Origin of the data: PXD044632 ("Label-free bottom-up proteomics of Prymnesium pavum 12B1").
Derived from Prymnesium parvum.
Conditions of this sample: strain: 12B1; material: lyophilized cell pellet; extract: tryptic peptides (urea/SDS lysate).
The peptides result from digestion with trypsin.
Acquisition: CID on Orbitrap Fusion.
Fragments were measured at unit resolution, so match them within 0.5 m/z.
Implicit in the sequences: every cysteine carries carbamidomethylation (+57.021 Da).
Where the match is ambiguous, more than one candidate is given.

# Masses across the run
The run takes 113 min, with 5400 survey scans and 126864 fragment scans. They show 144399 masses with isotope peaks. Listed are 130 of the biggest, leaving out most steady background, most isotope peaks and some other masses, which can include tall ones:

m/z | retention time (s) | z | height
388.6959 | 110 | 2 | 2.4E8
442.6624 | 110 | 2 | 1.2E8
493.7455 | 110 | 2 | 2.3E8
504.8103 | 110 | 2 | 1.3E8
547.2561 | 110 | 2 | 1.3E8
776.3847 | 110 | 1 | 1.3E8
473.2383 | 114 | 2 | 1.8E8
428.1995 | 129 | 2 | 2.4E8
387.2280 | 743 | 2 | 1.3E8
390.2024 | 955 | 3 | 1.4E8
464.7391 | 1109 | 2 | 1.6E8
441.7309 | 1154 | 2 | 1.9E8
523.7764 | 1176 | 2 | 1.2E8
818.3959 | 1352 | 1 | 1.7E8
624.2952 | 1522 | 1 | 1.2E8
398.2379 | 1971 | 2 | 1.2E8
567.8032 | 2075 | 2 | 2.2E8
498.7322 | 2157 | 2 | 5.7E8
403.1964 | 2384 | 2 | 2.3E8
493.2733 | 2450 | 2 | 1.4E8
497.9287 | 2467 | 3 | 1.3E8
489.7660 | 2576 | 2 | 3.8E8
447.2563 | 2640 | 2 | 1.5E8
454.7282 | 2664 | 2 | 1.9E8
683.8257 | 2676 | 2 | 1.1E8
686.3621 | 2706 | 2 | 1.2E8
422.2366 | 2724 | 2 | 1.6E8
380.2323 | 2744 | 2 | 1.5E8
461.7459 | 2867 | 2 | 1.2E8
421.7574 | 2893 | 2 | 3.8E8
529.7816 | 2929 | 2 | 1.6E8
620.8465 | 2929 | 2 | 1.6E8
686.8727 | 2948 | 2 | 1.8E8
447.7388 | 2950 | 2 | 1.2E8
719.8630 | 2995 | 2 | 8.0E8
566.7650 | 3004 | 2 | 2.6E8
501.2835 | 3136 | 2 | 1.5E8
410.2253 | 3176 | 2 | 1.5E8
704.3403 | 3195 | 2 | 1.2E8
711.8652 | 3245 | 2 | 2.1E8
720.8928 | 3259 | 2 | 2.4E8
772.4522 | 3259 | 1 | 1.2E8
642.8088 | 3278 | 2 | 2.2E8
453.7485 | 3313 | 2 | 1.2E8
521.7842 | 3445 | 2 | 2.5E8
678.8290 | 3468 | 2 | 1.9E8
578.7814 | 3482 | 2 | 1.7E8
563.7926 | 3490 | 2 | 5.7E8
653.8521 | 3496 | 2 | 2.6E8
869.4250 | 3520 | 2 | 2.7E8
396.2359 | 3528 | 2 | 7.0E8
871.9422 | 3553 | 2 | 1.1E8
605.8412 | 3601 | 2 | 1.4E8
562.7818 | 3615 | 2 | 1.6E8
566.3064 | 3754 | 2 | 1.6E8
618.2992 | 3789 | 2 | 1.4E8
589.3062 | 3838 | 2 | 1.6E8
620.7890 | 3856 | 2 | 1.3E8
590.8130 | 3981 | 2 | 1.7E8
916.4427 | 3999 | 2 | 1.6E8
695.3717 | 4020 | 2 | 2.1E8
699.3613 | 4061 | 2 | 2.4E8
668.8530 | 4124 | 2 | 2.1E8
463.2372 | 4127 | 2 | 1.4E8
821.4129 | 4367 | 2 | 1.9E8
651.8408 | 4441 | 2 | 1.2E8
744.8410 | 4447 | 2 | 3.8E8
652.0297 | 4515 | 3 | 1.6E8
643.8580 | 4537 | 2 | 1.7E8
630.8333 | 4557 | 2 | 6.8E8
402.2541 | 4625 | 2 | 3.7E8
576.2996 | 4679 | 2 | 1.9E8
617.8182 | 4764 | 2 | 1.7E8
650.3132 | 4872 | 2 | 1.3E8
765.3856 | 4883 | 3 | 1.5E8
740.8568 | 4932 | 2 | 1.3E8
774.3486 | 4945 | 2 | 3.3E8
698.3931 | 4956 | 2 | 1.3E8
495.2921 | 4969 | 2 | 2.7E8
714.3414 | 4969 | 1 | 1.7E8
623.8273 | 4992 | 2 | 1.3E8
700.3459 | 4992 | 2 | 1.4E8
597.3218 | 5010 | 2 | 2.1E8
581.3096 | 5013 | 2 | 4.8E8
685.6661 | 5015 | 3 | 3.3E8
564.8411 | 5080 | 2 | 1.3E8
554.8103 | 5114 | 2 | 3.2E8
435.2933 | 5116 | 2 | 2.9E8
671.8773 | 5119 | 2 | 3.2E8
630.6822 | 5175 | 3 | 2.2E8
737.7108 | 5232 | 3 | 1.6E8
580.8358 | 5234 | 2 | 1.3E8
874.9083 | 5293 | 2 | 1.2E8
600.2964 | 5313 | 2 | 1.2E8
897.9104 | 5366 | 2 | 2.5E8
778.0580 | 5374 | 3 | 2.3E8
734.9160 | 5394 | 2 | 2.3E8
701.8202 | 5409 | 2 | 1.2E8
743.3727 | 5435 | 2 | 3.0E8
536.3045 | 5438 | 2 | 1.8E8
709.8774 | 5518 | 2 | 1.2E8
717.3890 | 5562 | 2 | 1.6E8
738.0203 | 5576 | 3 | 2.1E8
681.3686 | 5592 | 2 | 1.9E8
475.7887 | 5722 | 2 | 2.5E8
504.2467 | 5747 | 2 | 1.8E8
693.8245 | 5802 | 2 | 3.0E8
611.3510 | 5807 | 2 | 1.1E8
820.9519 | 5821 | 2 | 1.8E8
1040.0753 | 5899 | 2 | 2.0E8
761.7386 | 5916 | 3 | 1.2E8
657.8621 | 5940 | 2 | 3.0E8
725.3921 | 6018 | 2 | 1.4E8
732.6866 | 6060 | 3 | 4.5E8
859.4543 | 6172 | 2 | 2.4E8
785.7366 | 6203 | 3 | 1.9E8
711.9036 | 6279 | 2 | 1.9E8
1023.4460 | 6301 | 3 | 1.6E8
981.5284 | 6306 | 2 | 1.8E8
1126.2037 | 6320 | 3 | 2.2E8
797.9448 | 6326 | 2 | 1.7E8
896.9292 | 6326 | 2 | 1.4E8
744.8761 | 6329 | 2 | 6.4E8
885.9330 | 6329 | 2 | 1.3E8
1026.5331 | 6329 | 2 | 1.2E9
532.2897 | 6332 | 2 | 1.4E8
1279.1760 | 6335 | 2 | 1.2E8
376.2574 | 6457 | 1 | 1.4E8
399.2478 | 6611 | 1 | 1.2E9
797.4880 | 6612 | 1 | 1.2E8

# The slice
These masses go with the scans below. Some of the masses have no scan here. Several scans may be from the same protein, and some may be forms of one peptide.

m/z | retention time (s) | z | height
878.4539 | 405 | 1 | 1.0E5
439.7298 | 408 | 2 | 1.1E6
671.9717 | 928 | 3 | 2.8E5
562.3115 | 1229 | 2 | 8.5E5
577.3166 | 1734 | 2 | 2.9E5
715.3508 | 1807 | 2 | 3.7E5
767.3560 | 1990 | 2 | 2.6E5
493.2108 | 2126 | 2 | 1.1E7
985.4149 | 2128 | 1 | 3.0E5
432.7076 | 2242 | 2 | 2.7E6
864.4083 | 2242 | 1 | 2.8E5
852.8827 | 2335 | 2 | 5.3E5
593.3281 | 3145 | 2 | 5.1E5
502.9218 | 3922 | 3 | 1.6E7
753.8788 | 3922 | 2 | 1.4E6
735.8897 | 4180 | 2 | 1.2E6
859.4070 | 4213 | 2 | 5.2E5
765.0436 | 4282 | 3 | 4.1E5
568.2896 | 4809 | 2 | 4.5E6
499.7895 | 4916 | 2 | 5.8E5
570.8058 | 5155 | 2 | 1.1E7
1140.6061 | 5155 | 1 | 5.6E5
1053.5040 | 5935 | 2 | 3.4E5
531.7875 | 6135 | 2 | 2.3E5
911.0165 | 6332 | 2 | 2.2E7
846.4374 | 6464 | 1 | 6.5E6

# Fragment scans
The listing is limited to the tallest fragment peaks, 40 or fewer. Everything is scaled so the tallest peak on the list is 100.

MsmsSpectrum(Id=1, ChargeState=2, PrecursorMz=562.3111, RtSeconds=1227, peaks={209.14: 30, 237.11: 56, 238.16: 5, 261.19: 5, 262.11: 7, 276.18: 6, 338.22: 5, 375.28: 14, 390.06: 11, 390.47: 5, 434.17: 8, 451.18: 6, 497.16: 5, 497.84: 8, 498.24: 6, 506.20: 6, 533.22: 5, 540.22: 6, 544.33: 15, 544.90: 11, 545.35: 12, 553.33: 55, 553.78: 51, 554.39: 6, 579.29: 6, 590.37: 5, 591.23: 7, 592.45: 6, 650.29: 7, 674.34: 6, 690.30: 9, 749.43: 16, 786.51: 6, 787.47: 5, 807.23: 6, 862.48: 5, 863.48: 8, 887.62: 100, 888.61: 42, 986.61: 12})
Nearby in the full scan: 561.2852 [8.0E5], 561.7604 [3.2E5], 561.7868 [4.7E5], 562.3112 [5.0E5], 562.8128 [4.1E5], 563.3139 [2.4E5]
Sequences that fit:
  HVTLQAVNNK, 99%
Matched peaks: 261.19 -> y2; 375.28 -> y3; 545.35 -> y5; 786.51 -> y7; 887.62 -> y8; 986.61 -> y9; 237.11 -> b2; 338.22 -> b3; 451.18 -> b4; 579.29 -> b5; 650.29 -> b6; 749.43 -> b7; 863.48 -> b8; 209.14 -> a2; 553.33 -> p-H2O²⁺; 888.61 -> y8 iso1

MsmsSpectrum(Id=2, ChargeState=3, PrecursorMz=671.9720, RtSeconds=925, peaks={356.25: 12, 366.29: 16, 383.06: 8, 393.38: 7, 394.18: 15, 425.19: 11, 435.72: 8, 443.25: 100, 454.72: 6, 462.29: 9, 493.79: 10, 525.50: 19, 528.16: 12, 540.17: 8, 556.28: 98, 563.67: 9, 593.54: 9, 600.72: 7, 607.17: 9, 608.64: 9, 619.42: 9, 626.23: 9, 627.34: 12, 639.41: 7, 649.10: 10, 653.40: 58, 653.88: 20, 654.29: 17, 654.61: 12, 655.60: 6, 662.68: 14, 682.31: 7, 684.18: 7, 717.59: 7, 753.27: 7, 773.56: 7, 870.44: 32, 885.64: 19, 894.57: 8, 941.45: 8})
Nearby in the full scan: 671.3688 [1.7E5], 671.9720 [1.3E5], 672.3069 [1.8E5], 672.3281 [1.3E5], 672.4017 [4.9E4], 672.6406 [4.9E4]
Sequences that fit:
  PEETTQQATSAPSSHGSNGK, 90%
Matched peaks: 462.29 -> y5; 773.56 -> y8; 870.44 -> y9; 435.72 -> y9²⁺; 941.45 -> y10; 600.72 -> y13²⁺; 894.57 -> y18²⁺; 356.25 -> b3; 443.25 -> b8²⁺; 556.28 -> y12-H2O²⁺; 885.64 -> b8 or y18-H2O²⁺

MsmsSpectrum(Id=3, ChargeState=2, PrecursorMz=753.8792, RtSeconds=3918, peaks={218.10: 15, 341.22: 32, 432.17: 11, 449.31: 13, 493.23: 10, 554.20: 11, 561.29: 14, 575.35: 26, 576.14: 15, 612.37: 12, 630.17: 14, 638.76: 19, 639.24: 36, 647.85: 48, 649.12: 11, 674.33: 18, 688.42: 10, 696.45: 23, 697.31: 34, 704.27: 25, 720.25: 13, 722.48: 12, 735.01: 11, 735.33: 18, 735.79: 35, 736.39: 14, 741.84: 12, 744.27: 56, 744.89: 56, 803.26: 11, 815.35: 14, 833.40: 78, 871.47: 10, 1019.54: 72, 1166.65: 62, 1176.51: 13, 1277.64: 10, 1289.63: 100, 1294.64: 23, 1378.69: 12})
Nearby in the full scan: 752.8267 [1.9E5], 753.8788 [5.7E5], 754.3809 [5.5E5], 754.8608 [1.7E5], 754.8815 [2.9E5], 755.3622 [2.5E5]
Sequences that fit:
  IVQFWEEGKGDAK, 99%
Matched peaks: 218.10 -> y2; 575.35 -> y6; 704.27 -> y7; 833.40 -> y8; 1019.54 -> y9; 1166.65 -> y10; 1294.64 -> y11; 647.85 -> y11²⁺; 697.31 -> y12²⁺; 341.22 -> b3; 674.33 -> b5; 1289.63 -> b11; 815.35 -> y8-H2O; 1277.64 -> y11-NH3; 638.76 -> y11-H2O²⁺; 688.42 -> y12-H2O²⁺; 744.89 -> p-H2O²⁺

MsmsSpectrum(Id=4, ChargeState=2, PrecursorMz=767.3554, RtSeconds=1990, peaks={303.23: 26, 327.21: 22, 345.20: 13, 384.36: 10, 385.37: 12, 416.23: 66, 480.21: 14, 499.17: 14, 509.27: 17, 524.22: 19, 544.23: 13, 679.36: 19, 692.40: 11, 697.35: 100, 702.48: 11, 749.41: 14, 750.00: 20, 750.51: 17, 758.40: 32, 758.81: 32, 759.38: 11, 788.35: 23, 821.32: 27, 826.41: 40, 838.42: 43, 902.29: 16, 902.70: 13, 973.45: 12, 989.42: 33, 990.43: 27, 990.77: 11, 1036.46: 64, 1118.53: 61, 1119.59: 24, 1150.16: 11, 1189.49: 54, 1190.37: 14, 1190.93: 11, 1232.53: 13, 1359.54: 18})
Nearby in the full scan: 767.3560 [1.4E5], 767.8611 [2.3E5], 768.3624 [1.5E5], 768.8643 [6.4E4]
Sequences that fit:
  SASVAESNDEQLQR, 99%
Matched peaks: 303.23 -> y2; 544.23 -> y4; 788.35 -> y6; 902.29 -> y7; 989.42 -> y8; 1118.53 -> y9; 1189.49 -> y10; 345.20 -> b4; 1359.54 -> b13; 679.36 -> y12-H2O²⁺; 327.21 -> b4-H2O; 416.23 -> y3 or b5; 758.40 -> p-H2O²⁺; 1119.59 -> y9 iso1; 1190.37 -> y10 iso1

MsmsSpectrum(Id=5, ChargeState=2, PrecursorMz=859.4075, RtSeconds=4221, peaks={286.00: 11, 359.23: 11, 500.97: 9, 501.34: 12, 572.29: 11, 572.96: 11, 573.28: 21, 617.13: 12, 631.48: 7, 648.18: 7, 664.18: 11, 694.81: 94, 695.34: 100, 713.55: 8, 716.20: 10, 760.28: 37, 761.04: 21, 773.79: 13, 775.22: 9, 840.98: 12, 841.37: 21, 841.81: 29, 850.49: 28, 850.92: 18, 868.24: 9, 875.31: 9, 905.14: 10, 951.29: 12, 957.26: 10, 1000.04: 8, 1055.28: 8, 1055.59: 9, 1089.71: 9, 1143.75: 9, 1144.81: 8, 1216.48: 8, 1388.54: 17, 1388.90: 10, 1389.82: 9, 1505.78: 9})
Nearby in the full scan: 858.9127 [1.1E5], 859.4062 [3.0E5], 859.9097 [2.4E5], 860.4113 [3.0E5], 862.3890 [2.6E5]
Sequences that fit:
  VVMPQEECDEAAIVK, 90%
Matched peaks: 359.23 -> y3; 501.34 -> y5; 905.14 -> y8; 1388.54 -> y12; 694.81 -> y12²⁺; 760.28 -> y13²⁺; 573.28 -> y10-H2O²⁺; 850.49 -> p-H2O²⁺

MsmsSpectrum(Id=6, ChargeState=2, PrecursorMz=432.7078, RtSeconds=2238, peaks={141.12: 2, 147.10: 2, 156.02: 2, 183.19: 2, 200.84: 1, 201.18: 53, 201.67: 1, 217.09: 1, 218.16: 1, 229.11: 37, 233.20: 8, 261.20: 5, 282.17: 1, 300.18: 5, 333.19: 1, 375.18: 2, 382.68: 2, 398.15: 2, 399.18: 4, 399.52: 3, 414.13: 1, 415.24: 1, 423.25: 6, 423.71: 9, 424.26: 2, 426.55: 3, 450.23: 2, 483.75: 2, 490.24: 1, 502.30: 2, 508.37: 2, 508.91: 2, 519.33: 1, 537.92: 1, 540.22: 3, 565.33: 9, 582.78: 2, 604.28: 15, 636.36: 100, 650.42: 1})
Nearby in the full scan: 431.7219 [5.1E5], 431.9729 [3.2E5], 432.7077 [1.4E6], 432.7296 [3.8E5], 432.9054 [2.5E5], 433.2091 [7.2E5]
Sequences that fit:
  DIADTMAK, 99%
Matched peaks: 565.33 -> y5; 636.36 -> y6; 229.11 -> b2; 300.18 -> b3; 398.15 -> b4-NH3; 201.18 -> a2; 423.71 -> p-H2O²⁺

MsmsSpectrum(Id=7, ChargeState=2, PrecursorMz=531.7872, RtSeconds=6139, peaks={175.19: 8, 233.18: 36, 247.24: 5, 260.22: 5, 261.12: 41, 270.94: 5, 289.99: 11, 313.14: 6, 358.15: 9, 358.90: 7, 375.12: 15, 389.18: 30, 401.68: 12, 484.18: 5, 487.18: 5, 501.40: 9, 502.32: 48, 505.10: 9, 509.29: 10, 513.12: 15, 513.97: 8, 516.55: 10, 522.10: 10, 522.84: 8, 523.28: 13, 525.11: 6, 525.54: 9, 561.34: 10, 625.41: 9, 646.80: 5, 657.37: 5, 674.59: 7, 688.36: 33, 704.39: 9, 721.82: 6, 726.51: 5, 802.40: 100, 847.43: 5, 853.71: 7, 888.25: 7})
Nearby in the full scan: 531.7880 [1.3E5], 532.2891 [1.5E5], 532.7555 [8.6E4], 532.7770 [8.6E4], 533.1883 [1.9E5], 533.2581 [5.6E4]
Sequences that fit:
  LFNWLVDR, 99%
Matched peaks: 175.19 -> y1; 289.99 -> y2; 389.18 -> y3; 502.32 -> y4; 688.36 -> y5; 802.40 -> y6; 401.68 -> y6²⁺; 261.12 -> b2; 375.12 -> b3; 561.34 -> b4; 484.18 -> y4-H2O; 358.15 -> b3-NH3; 657.37 -> b5-NH3; 233.18 -> a2; 522.84 -> p-H2O²⁺

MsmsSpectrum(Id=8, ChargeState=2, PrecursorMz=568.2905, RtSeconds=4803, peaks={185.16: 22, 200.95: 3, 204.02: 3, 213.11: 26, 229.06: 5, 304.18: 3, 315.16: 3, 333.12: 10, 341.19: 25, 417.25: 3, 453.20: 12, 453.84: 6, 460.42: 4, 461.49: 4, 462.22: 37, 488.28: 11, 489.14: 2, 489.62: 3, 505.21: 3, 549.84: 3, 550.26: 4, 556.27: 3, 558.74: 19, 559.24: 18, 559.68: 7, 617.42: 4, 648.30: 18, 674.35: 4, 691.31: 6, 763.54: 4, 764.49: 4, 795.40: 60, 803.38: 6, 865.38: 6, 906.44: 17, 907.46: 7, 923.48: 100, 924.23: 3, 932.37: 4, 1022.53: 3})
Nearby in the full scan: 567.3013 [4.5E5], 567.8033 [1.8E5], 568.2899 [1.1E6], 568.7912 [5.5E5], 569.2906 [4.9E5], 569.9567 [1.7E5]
Against scan 3, this peptide measures about 371.18 Da lighter. Recurring here: that scan's b3 and b5. Shifted by that mass: scan 3's y6 to 204.02 (y2 here), y7 to 333.12 (y3 here), y8 to 462.22 (y4 here), y9 to 648.30 (y5 here), y10 to 795.40 (y6 here).
Sequences that fit:
  IVQFWEEGK, 99%
Matched peaks: 204.02 -> y2; 333.12 -> y3; 462.22 -> y4; 648.30 -> y5; 795.40 -> y6; 923.48 -> y7; 1022.53 -> y8; 213.11 -> b2; 341.19 -> b3; 488.28 -> b4; 674.35 -> b5; 803.38 -> b6; 932.37 -> b7; 315.16 -> y3-H2O; 906.44 -> y7-NH3; 453.20 -> y7-H2O²⁺; 185.16 -> a2; 559.24 -> p-H2O²⁺; 489.14 -> b4 iso1; 907.46 -> y7-NH3 iso1

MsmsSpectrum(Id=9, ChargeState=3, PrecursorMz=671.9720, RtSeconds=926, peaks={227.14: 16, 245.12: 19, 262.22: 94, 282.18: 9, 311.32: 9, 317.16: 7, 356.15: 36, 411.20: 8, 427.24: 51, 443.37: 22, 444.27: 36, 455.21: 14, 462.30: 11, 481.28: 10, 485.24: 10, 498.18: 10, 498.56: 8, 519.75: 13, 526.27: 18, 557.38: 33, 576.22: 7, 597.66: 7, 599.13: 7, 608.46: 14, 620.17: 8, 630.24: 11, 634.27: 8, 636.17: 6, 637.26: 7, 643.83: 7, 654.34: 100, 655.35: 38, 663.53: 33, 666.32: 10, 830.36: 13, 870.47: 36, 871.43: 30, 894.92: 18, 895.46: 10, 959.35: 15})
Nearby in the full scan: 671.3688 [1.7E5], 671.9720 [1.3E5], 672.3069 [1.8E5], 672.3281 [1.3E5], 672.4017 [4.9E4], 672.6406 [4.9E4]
Same precursor as scan 2 and at about the same time. Shared peaks include scan 2's b3, b8²⁺, y5 and y9.
Sequences that fit:
  PEETTQQATSAPSSHGSNGK, 90%
Matched peaks: 462.30 -> y5; 599.13 -> y6; 870.47 -> y9; 830.36 -> y17²⁺; 959.35 -> y19²⁺; 227.14 -> b2; 356.15 -> b3; 443.37 -> b8²⁺; 666.32 -> p-H2O³⁺

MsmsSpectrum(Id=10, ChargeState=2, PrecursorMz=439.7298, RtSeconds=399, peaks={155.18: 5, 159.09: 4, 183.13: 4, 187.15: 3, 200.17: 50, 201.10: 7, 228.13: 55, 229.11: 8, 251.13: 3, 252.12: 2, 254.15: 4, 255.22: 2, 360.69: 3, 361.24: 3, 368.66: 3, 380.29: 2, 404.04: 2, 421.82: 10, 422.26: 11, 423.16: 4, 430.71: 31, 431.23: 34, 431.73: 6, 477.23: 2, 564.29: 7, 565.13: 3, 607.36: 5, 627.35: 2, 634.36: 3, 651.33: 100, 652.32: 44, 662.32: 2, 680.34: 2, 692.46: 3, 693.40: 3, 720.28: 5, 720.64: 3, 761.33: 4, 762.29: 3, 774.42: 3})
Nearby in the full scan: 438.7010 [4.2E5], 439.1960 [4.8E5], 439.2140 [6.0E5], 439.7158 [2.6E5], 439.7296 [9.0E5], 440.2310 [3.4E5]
Sequences that fit:
  NISSATGTK, 85%
  something else, 15%
Matched peaks: 477.23 -> y5; 564.29 -> y6; 651.33 -> y7; 228.13 -> b2; 634.36 -> y7-NH3; 200.17 -> a2; 430.71 -> p-H2O²⁺; 565.13 -> y6 iso1; 652.32 -> y7 iso1

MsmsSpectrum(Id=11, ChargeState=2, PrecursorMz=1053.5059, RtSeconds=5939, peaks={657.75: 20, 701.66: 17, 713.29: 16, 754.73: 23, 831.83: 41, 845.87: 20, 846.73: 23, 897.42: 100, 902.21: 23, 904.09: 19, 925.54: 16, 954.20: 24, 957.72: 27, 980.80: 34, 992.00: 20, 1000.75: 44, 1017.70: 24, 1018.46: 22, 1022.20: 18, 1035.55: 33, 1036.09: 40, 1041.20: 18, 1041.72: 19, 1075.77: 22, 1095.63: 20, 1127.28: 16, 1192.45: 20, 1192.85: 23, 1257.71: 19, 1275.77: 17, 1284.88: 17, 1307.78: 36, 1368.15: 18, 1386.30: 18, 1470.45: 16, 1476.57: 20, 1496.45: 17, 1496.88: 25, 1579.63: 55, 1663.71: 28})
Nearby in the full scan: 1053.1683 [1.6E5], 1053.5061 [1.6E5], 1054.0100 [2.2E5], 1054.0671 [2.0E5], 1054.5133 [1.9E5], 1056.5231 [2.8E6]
Sequences that fit:
  LAQDVGSCGEMLSQLGLAEK, 90%
Matched peaks: 845.87 -> y8; 1275.77 -> y12; 1579.63 -> y15; 897.42 -> y17²⁺; 831.83 -> b8; 1017.70 -> b10

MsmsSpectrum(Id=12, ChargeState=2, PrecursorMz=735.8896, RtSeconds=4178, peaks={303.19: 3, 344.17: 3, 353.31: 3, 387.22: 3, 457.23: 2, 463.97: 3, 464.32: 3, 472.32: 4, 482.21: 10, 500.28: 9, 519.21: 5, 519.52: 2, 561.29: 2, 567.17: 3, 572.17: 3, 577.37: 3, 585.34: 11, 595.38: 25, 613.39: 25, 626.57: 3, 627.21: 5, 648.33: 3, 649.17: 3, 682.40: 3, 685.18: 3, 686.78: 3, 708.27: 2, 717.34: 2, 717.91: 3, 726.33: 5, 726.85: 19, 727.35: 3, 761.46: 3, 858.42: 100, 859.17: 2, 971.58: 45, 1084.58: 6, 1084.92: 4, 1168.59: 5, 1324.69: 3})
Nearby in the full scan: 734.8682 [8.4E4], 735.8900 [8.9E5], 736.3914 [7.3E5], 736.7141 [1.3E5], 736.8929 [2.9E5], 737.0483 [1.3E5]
Sequences that fit:
  [+27.9949]-KTEILPIESEQR, 75%
  something else, 25%
Matched peaks: 303.19 -> y2; 519.21 -> y4; 648.33 -> y5; 761.46 -> y6; 858.42 -> y7; 971.58 -> y8; 1084.58 -> y9; 387.22 -> b3; 500.28 -> b4; 613.39 -> b5; 1168.59 -> b10; 482.21 -> b4-H2O; 595.38 -> b5-H2O; 472.32 -> a4; 585.34 -> a5; 682.40 -> a6; 726.85 -> p-H2O²⁺

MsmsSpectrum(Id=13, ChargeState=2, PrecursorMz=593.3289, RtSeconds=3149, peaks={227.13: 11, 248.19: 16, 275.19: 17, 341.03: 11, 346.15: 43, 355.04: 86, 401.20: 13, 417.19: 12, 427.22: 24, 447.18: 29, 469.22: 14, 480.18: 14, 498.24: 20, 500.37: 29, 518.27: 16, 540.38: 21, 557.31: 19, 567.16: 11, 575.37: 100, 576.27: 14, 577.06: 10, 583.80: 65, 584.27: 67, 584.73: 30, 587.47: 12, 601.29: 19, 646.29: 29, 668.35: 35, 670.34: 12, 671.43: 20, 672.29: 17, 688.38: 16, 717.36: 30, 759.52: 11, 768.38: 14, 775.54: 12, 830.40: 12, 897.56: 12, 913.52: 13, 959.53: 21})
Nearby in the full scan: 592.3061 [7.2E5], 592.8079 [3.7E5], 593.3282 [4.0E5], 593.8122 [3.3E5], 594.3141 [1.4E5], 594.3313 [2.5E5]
Sequences that fit:
  LLELAQQQSR, 99%
Matched peaks: 518.27 -> y4; 646.29 -> y5; 717.36 -> y6; 830.40 -> y7; 959.53 -> y8; 480.18 -> y8²⁺; 227.13 -> b2; 469.22 -> b4; 540.38 -> b5; 668.35 -> b6; 584.27 -> p-H2O²⁺

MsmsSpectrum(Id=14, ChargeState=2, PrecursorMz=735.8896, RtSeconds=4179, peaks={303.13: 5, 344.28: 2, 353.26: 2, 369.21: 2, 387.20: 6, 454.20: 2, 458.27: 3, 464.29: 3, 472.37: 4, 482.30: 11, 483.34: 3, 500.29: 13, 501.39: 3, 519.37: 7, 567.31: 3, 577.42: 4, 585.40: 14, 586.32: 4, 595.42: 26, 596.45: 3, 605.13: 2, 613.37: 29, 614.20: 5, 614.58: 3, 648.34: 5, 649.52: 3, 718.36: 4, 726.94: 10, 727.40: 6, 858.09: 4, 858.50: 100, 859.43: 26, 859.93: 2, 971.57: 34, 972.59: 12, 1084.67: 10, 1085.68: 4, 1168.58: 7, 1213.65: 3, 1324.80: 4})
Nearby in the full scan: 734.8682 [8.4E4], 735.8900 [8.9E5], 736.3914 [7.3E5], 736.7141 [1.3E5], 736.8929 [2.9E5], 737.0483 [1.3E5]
Sequences that fit:
  [+27.9949]-KTEILPIESEQR, 90%
Matched peaks: 303.13 -> y2; 519.37 -> y4; 648.34 -> y5; 858.50 -> y7; 971.57 -> y8; 1084.67 -> y9; 1213.65 -> y10; 387.20 -> b3; 500.29 -> b4; 613.37 -> b5; 1168.58 -> b10; 369.21 -> b3-H2O; 482.30 -> b4-H2O; 595.42 -> b5-H2O; 472.37 -> a4; 585.40 -> a5; 726.94 -> p-H2O²⁺; 501.39 -> b4 iso1; 614.20 -> b5 iso1; 859.43 -> y7 iso1; 972.59 -> y8 iso1; 1085.68 -> y9 iso1

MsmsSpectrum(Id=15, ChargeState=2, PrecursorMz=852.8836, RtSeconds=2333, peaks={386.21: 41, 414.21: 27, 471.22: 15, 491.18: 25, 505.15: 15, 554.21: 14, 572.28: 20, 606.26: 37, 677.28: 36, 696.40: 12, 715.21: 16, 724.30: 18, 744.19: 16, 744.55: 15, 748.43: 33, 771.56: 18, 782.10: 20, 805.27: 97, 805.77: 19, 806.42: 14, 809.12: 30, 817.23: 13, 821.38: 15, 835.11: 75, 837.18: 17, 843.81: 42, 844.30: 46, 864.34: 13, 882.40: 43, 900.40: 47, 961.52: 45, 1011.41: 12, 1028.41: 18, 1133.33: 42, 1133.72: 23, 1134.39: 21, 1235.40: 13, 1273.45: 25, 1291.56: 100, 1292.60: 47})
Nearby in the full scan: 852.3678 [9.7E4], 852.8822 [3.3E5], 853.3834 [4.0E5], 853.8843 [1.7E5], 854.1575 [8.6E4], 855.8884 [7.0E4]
Sequences that fit:
  AADGVGTGDGVGAADGDATK, 99%
Matched peaks: 491.18 -> y5; 606.26 -> y6; 677.28 -> y7; 748.43 -> y8; 805.27 -> y9; 961.52 -> y11; 1133.33 -> y13; 1291.56 -> y15; 724.30 -> y17²⁺; 782.10 -> y18²⁺; 817.23 -> y19²⁺; 414.21 -> b5; 471.22 -> b6; 572.28 -> b7; 744.19 -> b9; 900.40 -> b11; 1028.41 -> b13; 554.21 -> b7-H2O; 882.40 -> b11-H2O; 386.21 -> a5; 844.30 -> p-H2O²⁺; 1292.60 -> y15 iso1

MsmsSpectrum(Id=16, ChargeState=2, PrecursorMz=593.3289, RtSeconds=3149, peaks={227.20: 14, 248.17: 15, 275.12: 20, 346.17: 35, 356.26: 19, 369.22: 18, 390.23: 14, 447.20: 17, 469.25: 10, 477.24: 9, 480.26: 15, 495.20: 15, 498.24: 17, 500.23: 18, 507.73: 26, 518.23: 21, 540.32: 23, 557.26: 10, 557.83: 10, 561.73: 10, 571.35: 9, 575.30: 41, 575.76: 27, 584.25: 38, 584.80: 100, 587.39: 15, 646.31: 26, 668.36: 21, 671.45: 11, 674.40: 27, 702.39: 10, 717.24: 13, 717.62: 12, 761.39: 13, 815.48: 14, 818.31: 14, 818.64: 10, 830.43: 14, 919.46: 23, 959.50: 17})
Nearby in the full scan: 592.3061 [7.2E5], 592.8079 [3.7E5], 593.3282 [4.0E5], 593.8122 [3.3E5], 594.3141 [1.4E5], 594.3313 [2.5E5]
The same precursor as scan 13 and at about the same time. The peaks in common include that scan's b5, b6, y4, y5, y6, y7, y8 and y8²⁺.
Sequences that fit:
  LLELAQQQSR, 99%
Matched peaks: 390.23 -> y3; 518.23 -> y4; 646.31 -> y5; 717.24 -> y6; 830.43 -> y7; 959.50 -> y8; 480.26 -> y8²⁺; 227.20 -> b2; 356.26 -> b3; 469.25 -> b4; 540.32 -> b5; 668.36 -> b6; 500.23 -> y4-H2O; 584.80 -> p-H2O²⁺

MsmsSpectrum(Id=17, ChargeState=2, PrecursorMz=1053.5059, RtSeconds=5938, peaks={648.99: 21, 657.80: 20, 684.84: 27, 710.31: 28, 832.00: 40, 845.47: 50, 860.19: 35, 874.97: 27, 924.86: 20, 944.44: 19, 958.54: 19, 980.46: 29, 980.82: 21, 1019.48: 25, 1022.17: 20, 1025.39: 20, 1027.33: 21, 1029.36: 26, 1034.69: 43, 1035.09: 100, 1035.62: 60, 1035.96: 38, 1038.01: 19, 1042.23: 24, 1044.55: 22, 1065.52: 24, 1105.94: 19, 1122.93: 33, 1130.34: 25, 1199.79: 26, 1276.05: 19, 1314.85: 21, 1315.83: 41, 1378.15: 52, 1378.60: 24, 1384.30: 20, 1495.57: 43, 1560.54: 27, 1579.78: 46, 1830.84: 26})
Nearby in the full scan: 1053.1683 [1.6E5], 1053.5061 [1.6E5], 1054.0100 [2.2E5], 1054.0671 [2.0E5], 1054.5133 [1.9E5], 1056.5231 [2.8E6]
Sequences that fit:
  LAQDVGSCGEMLSQLGLAEK, 90%
Matched peaks: 845.47 -> y8; 958.54 -> y9; 1579.78 -> y15; 1830.84 -> b18; 1130.34 -> b11-H2O; 1044.55 -> p-H2O²⁺

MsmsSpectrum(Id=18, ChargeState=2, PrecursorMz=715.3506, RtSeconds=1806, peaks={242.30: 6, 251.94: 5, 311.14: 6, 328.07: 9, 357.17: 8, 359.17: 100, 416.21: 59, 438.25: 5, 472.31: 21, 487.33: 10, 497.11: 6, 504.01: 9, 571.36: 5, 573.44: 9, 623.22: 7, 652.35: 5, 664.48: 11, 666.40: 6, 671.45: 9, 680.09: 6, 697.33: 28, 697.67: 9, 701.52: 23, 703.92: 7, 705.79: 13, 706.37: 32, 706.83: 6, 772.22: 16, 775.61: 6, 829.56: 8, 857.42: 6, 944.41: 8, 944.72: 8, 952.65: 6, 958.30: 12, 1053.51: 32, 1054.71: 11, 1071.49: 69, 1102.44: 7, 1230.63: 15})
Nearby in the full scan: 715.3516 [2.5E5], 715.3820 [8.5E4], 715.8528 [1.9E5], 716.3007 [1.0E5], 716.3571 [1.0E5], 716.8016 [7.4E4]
Sequences that fit:
  AQQSADGAQTLPSR, 99%
Matched peaks: 359.17 -> y3; 472.31 -> y4; 573.44 -> y5; 701.52 -> y6; 772.22 -> y7; 829.56 -> y8; 944.72 -> y9; 1102.44 -> y11; 1230.63 -> y12; 680.09 -> y13²⁺; 328.07 -> b3; 857.42 -> b9; 958.30 -> b10; 1071.49 -> b11; 311.14 -> b3-NH3; 1053.51 -> b11-H2O; 706.37 -> p-H2O²⁺

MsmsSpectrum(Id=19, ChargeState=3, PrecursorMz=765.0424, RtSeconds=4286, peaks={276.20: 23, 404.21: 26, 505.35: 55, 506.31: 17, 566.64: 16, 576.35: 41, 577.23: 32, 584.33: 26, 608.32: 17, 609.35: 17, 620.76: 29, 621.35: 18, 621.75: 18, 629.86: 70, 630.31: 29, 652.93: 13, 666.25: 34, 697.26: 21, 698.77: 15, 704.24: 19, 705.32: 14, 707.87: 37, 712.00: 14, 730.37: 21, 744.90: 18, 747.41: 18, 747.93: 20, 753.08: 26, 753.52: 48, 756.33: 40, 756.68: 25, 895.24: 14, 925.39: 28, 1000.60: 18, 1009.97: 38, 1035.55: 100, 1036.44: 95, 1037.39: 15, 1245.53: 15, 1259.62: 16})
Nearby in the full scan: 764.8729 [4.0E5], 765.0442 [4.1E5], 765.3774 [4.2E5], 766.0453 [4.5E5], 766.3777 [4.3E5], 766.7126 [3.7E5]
Sequences that fit:
  KADLEEYSVPLNETQATQTR, 90%
Matched peaks: 276.20 -> y2; 404.21 -> y3; 505.35 -> y4; 576.35 -> y5; 629.86 -> y11²⁺; 1035.55 -> b9; 566.64 -> b10²⁺; 1245.53 -> b11; 744.90 -> b13²⁺; 895.24 -> b16²⁺; 1009.97 -> b18²⁺; 1000.60 -> b18-H2O²⁺; 506.31 -> y4 iso1

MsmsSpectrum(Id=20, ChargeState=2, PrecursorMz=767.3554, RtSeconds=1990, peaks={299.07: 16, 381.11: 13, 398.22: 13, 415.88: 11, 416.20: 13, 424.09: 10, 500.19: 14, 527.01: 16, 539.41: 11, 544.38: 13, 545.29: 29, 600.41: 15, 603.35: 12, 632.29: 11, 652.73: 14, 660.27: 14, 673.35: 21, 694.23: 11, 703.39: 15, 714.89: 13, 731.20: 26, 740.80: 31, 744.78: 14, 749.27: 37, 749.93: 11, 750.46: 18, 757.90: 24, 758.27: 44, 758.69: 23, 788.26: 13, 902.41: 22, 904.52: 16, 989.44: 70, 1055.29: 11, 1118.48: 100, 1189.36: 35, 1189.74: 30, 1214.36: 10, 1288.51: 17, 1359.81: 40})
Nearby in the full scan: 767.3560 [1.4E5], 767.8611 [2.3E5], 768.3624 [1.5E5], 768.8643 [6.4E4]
Same precursor as scan 4 and at about the same time. The peaks in common include scan 4's y4, y6, y7, y8, y9 and y10.
Sequences that fit:
  SASVAESNDEQLQR, 99%
Matched peaks: 544.38 -> y4; 673.35 -> y5; 788.26 -> y6; 902.41 -> y7; 989.44 -> y8; 1118.48 -> y9; 1189.36 -> y10; 1288.51 -> y11; 545.29 -> b6; 632.29 -> b7; 714.89 -> y13-H2O²⁺; 398.22 -> b5-H2O or y3-H2O; 416.20 -> b5 or y3; 758.27 -> p-H2O²⁺

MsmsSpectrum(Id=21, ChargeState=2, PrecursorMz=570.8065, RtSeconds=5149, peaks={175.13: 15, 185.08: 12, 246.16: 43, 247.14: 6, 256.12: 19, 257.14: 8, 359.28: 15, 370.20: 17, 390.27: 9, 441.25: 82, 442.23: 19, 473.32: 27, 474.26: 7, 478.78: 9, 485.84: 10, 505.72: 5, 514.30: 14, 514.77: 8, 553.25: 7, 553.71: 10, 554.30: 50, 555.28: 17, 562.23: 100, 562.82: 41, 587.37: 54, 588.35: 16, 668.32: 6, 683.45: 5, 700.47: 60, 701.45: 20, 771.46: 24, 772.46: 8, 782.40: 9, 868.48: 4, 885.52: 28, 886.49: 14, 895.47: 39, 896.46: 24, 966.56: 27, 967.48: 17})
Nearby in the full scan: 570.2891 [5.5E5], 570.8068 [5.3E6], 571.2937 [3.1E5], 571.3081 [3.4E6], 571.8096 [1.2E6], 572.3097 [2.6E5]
Sequences that fit:
  [+42.0106]-AAANALNNLAR, 99%
Matched peaks: 175.13 -> y1; 246.16 -> y2; 359.28 -> y3; 473.32 -> y4; 587.37 -> y5; 700.47 -> y6; 771.46 -> y7; 885.52 -> y8; 478.78 -> y9²⁺; 514.30 -> y10²⁺; 185.08 -> b2; 256.12 -> b3; 370.20 -> b4; 441.25 -> b5; 554.30 -> b6; 668.32 -> b7; 782.40 -> b8; 895.47 -> b9; 966.56 -> b10; 683.45 -> y6-NH3; 868.48 -> y8-NH3; 562.23 -> p-H2O²⁺; 442.23 -> b5 iso1; 474.26 -> y4 iso1; 555.28 -> b6 iso1; 588.35 -> y5 iso1; 701.45 -> y6 iso1; 772.46 -> y7 iso1; 886.49 -> y8 iso1; 896.46 -> b9 iso1; 967.48 -> b10 iso1

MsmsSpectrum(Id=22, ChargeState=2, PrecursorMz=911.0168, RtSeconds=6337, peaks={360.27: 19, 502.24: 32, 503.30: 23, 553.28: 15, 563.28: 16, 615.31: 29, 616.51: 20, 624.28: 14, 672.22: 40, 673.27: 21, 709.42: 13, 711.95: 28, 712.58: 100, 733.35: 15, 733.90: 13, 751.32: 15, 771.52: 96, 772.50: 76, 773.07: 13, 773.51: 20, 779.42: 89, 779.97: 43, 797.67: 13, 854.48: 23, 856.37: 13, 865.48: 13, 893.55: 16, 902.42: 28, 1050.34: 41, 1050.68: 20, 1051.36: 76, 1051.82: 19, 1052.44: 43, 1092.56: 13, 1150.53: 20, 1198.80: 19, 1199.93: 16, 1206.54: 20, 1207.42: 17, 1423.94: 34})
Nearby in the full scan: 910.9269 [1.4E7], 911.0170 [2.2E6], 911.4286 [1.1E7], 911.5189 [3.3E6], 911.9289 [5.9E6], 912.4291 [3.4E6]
Sequences that fit: none found

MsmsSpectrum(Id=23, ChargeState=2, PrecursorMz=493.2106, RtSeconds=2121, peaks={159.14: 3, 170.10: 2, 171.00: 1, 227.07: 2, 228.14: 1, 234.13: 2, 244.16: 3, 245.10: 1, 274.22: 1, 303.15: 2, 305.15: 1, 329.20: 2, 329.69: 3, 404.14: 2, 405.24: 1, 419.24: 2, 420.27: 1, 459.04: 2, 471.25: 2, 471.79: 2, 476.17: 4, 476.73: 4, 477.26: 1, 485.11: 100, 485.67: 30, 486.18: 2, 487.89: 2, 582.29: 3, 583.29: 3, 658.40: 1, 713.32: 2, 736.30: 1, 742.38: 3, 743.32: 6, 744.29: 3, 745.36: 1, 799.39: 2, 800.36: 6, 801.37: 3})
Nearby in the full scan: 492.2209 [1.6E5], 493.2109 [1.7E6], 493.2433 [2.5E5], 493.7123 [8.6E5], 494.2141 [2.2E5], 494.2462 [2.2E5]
Sequences that fit:
  WGCYNASK, 99%
Matched peaks: 234.13 -> y2; 582.29 -> y5; 742.38 -> y6; 244.16 -> b2; 227.07 -> b2-NH3; 485.11 -> p-NH3²⁺

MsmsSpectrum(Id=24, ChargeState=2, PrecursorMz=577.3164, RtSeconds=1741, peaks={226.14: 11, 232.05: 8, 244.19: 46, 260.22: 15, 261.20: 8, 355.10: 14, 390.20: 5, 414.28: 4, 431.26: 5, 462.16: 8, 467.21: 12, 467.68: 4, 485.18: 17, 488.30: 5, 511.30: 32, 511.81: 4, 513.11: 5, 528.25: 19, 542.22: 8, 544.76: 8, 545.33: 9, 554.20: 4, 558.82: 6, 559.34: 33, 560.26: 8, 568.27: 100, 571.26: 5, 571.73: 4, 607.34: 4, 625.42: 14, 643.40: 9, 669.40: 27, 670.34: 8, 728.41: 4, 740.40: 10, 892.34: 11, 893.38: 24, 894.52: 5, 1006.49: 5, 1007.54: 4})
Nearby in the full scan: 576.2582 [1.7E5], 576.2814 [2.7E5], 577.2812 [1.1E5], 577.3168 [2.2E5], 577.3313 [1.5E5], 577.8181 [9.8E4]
Sequences that fit:
  LAAGTAGTPPAAR, 90%
Matched peaks: 511.30 -> y5; 669.40 -> y7; 485.18 -> b6; 542.22 -> b7; 643.40 -> b8; 511.81 -> y12-H2O²⁺; 467.21 -> b6-H2O; 625.42 -> b8-H2O; 740.40 -> y8 or b9; 568.27 -> p-H2O²⁺; 670.34 -> y7 iso1

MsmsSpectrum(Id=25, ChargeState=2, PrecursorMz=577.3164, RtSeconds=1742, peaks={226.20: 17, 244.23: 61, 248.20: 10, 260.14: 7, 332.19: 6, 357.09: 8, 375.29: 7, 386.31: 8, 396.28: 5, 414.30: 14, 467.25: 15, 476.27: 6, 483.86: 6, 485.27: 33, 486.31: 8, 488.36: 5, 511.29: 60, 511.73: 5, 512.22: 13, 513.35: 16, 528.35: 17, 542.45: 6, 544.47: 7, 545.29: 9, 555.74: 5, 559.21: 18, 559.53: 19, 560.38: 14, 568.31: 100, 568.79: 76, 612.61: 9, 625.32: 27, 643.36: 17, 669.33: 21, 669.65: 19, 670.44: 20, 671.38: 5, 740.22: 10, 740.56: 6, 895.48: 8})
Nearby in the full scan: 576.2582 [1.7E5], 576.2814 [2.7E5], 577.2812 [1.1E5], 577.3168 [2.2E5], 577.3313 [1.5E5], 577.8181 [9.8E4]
Same precursor as scan 24 and at about the same time. The peaks in common include that scan's b7, b8, y5 and y7.
Sequences that fit:
  LAAGTAGTPPAAR, 90%
Matched peaks: 511.29 -> y5; 669.33 -> y7; 542.45 -> b7; 643.36 -> b8; 476.27 -> y11-H2O²⁺; 467.25 -> b6-H2O; 625.32 -> b8-H2O; 386.31 -> a5; 414.30 -> y4 or b5; 485.27 -> b6 or y11²⁺; 740.22 -> y8 or b9; 568.31 -> p-H2O²⁺

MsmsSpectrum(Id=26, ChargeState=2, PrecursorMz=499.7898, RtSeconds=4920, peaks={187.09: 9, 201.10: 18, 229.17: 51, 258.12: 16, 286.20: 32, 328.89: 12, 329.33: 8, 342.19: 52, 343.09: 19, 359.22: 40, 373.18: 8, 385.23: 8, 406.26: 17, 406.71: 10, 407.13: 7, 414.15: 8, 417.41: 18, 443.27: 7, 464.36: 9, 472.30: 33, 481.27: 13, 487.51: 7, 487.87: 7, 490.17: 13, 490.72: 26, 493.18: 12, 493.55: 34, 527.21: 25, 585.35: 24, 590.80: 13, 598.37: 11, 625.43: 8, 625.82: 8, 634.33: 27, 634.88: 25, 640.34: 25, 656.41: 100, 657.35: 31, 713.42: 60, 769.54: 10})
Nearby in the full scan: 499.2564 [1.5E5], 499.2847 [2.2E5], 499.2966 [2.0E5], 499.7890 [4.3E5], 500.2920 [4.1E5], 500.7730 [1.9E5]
Sequences that fit:
  VWGALIPSR, 99%
Matched peaks: 359.22 -> y3; 472.30 -> y4; 585.35 -> y5; 656.41 -> y6; 328.89 -> y6²⁺; 713.42 -> y7; 286.20 -> b2; 414.15 -> b4; 527.21 -> b5; 640.34 -> b6; 342.19 -> y3-NH3; 258.12 -> a2; 490.72 -> p-H2O²⁺; 657.35 -> y6 iso1

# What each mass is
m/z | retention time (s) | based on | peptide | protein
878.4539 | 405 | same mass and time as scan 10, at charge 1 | NISSATGTK | Prohibitin (A0AB34JQD1)
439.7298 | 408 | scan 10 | NISSATGTK | Prohibitin (A0AB34JQD1)
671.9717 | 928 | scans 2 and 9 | PEETTQQATSAPSSHGSNGK | PPM-type phosphatase domain-containing protein (A0AB34K4W7)
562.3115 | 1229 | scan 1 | HVTLQAVNNK | Uncharacterized protein (A0AB34JN32)
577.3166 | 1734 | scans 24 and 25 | LAAGTAGTPPAAR | Arf-GAP with coiled-coil, ANK repeat and PH domain-containing protein 2 (A0AB34JQE3)
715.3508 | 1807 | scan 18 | AQQSADGAQTLPSR | PPM-type phosphatase domain-containing protein (A0AB34K4W7)
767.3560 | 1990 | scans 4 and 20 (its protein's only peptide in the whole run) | SASVAESNDEQLQR | Virilizer N-terminal domain-containing protein (A0AB34IRK9) (rests on one peptide)
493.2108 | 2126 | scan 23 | WGCYNASK | PseI/NeuA/B-like domain-containing protein (A0AB34JWN8)
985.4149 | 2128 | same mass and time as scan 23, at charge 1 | WGCYNASK | PseI/NeuA/B-like domain-containing protein (A0AB34JWN8)
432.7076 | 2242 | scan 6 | DIADTMAK | Prohibitin (A0AB34JQD1)
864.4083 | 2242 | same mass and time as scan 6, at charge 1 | DIADTMAK | Prohibitin (A0AB34JQD1)
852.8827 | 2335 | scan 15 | AADGVGTGDGVGAADGDATK | PPM-type phosphatase domain-containing protein (A0AB34K4W7)
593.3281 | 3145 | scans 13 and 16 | LLELAQQQSR | Myosin motor domain-containing protein (A0AB34JL79)
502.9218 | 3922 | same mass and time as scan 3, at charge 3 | IVQFWEEGKGDAK | PseI/NeuA/B-like domain-containing protein (A0AB34JWN8)
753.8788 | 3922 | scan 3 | IVQFWEEGKGDAK | PseI/NeuA/B-like domain-containing protein (A0AB34JWN8)
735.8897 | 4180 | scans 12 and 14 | [+27.9949]-KTEILPIESEQR | PseI/NeuA/B-like domain-containing protein (A0AB34JWN8)
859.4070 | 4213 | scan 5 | VVMPQEECDEAAIVK | PPM-type phosphatase domain-containing protein (A0AB34K4W7)
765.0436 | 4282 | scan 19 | KADLEEYSVPLNETQATQTR | Myosin motor domain-containing protein (A0AB34JL79)
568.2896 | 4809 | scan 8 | IVQFWEEGK | PseI/NeuA/B-like domain-containing protein (A0AB34JWN8)
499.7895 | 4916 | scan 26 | VWGALIPSR | PPM-type phosphatase domain-containing protein (A0AB34K4W7)
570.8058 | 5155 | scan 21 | [+42.0106]-AAANALNNLAR | Prohibitin (A0AB34JQD1)
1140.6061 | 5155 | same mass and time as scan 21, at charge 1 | [+42.0106]-AAANALNNLAR | Prohibitin (A0AB34JQD1)
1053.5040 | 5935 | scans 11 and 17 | LAQDVGSCGEMLSQLGLAEK | Arf-GAP with coiled-coil, ANK repeat and PH domain-containing protein 2 (A0AB34JQE3)
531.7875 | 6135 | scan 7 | LFNWLVDR | Myosin motor domain-containing protein (A0AB34JL79)
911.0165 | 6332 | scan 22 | unknown | -
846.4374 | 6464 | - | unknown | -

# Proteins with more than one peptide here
- Scans 2, 5, 9, 15, 18 and 26: 5 peptides of PPM-type phosphatase domain-containing protein (AB1Y20_009775, A0AB34K4W7). These scans cover residues 2-21, 82-101, 137-150, 397-411 and 764-772 of its 860 residues.
- Scans 3, 8, 14 and 23: 4 peptides of PseI/NeuA/B-like domain-containing protein (AB1Y20_020291, A0AB34JWN8). These scans cover residues 171-183, 286-297 and 302-309 of its 312 residues. Scan 12 may belong here too.
- Scans 6, 10 and 21: 3 peptides of Prohibitin (AB1Y20_019084, A0AB34JQD1). These scans cover residues 2-12, 76-84 and 246-253 of its 276 residues.
- Scans 7, 13, 16 and 19: 3 peptides of Myosin motor domain-containing protein (AB1Y20_021642, A0AB34JL79). These scans cover residues 391-410, 421-428 and 990-999 of its 1273 residues.
- Scans 11, 17, 24 and 25: 2 peptides of Arf-GAP with coiled-coil, ANK repeat and PH domain-containing protein 2 (AB1Y20_017916, A0AB34JQE3). These scans cover residues 90-109 and 926-938 of its 1203 residues.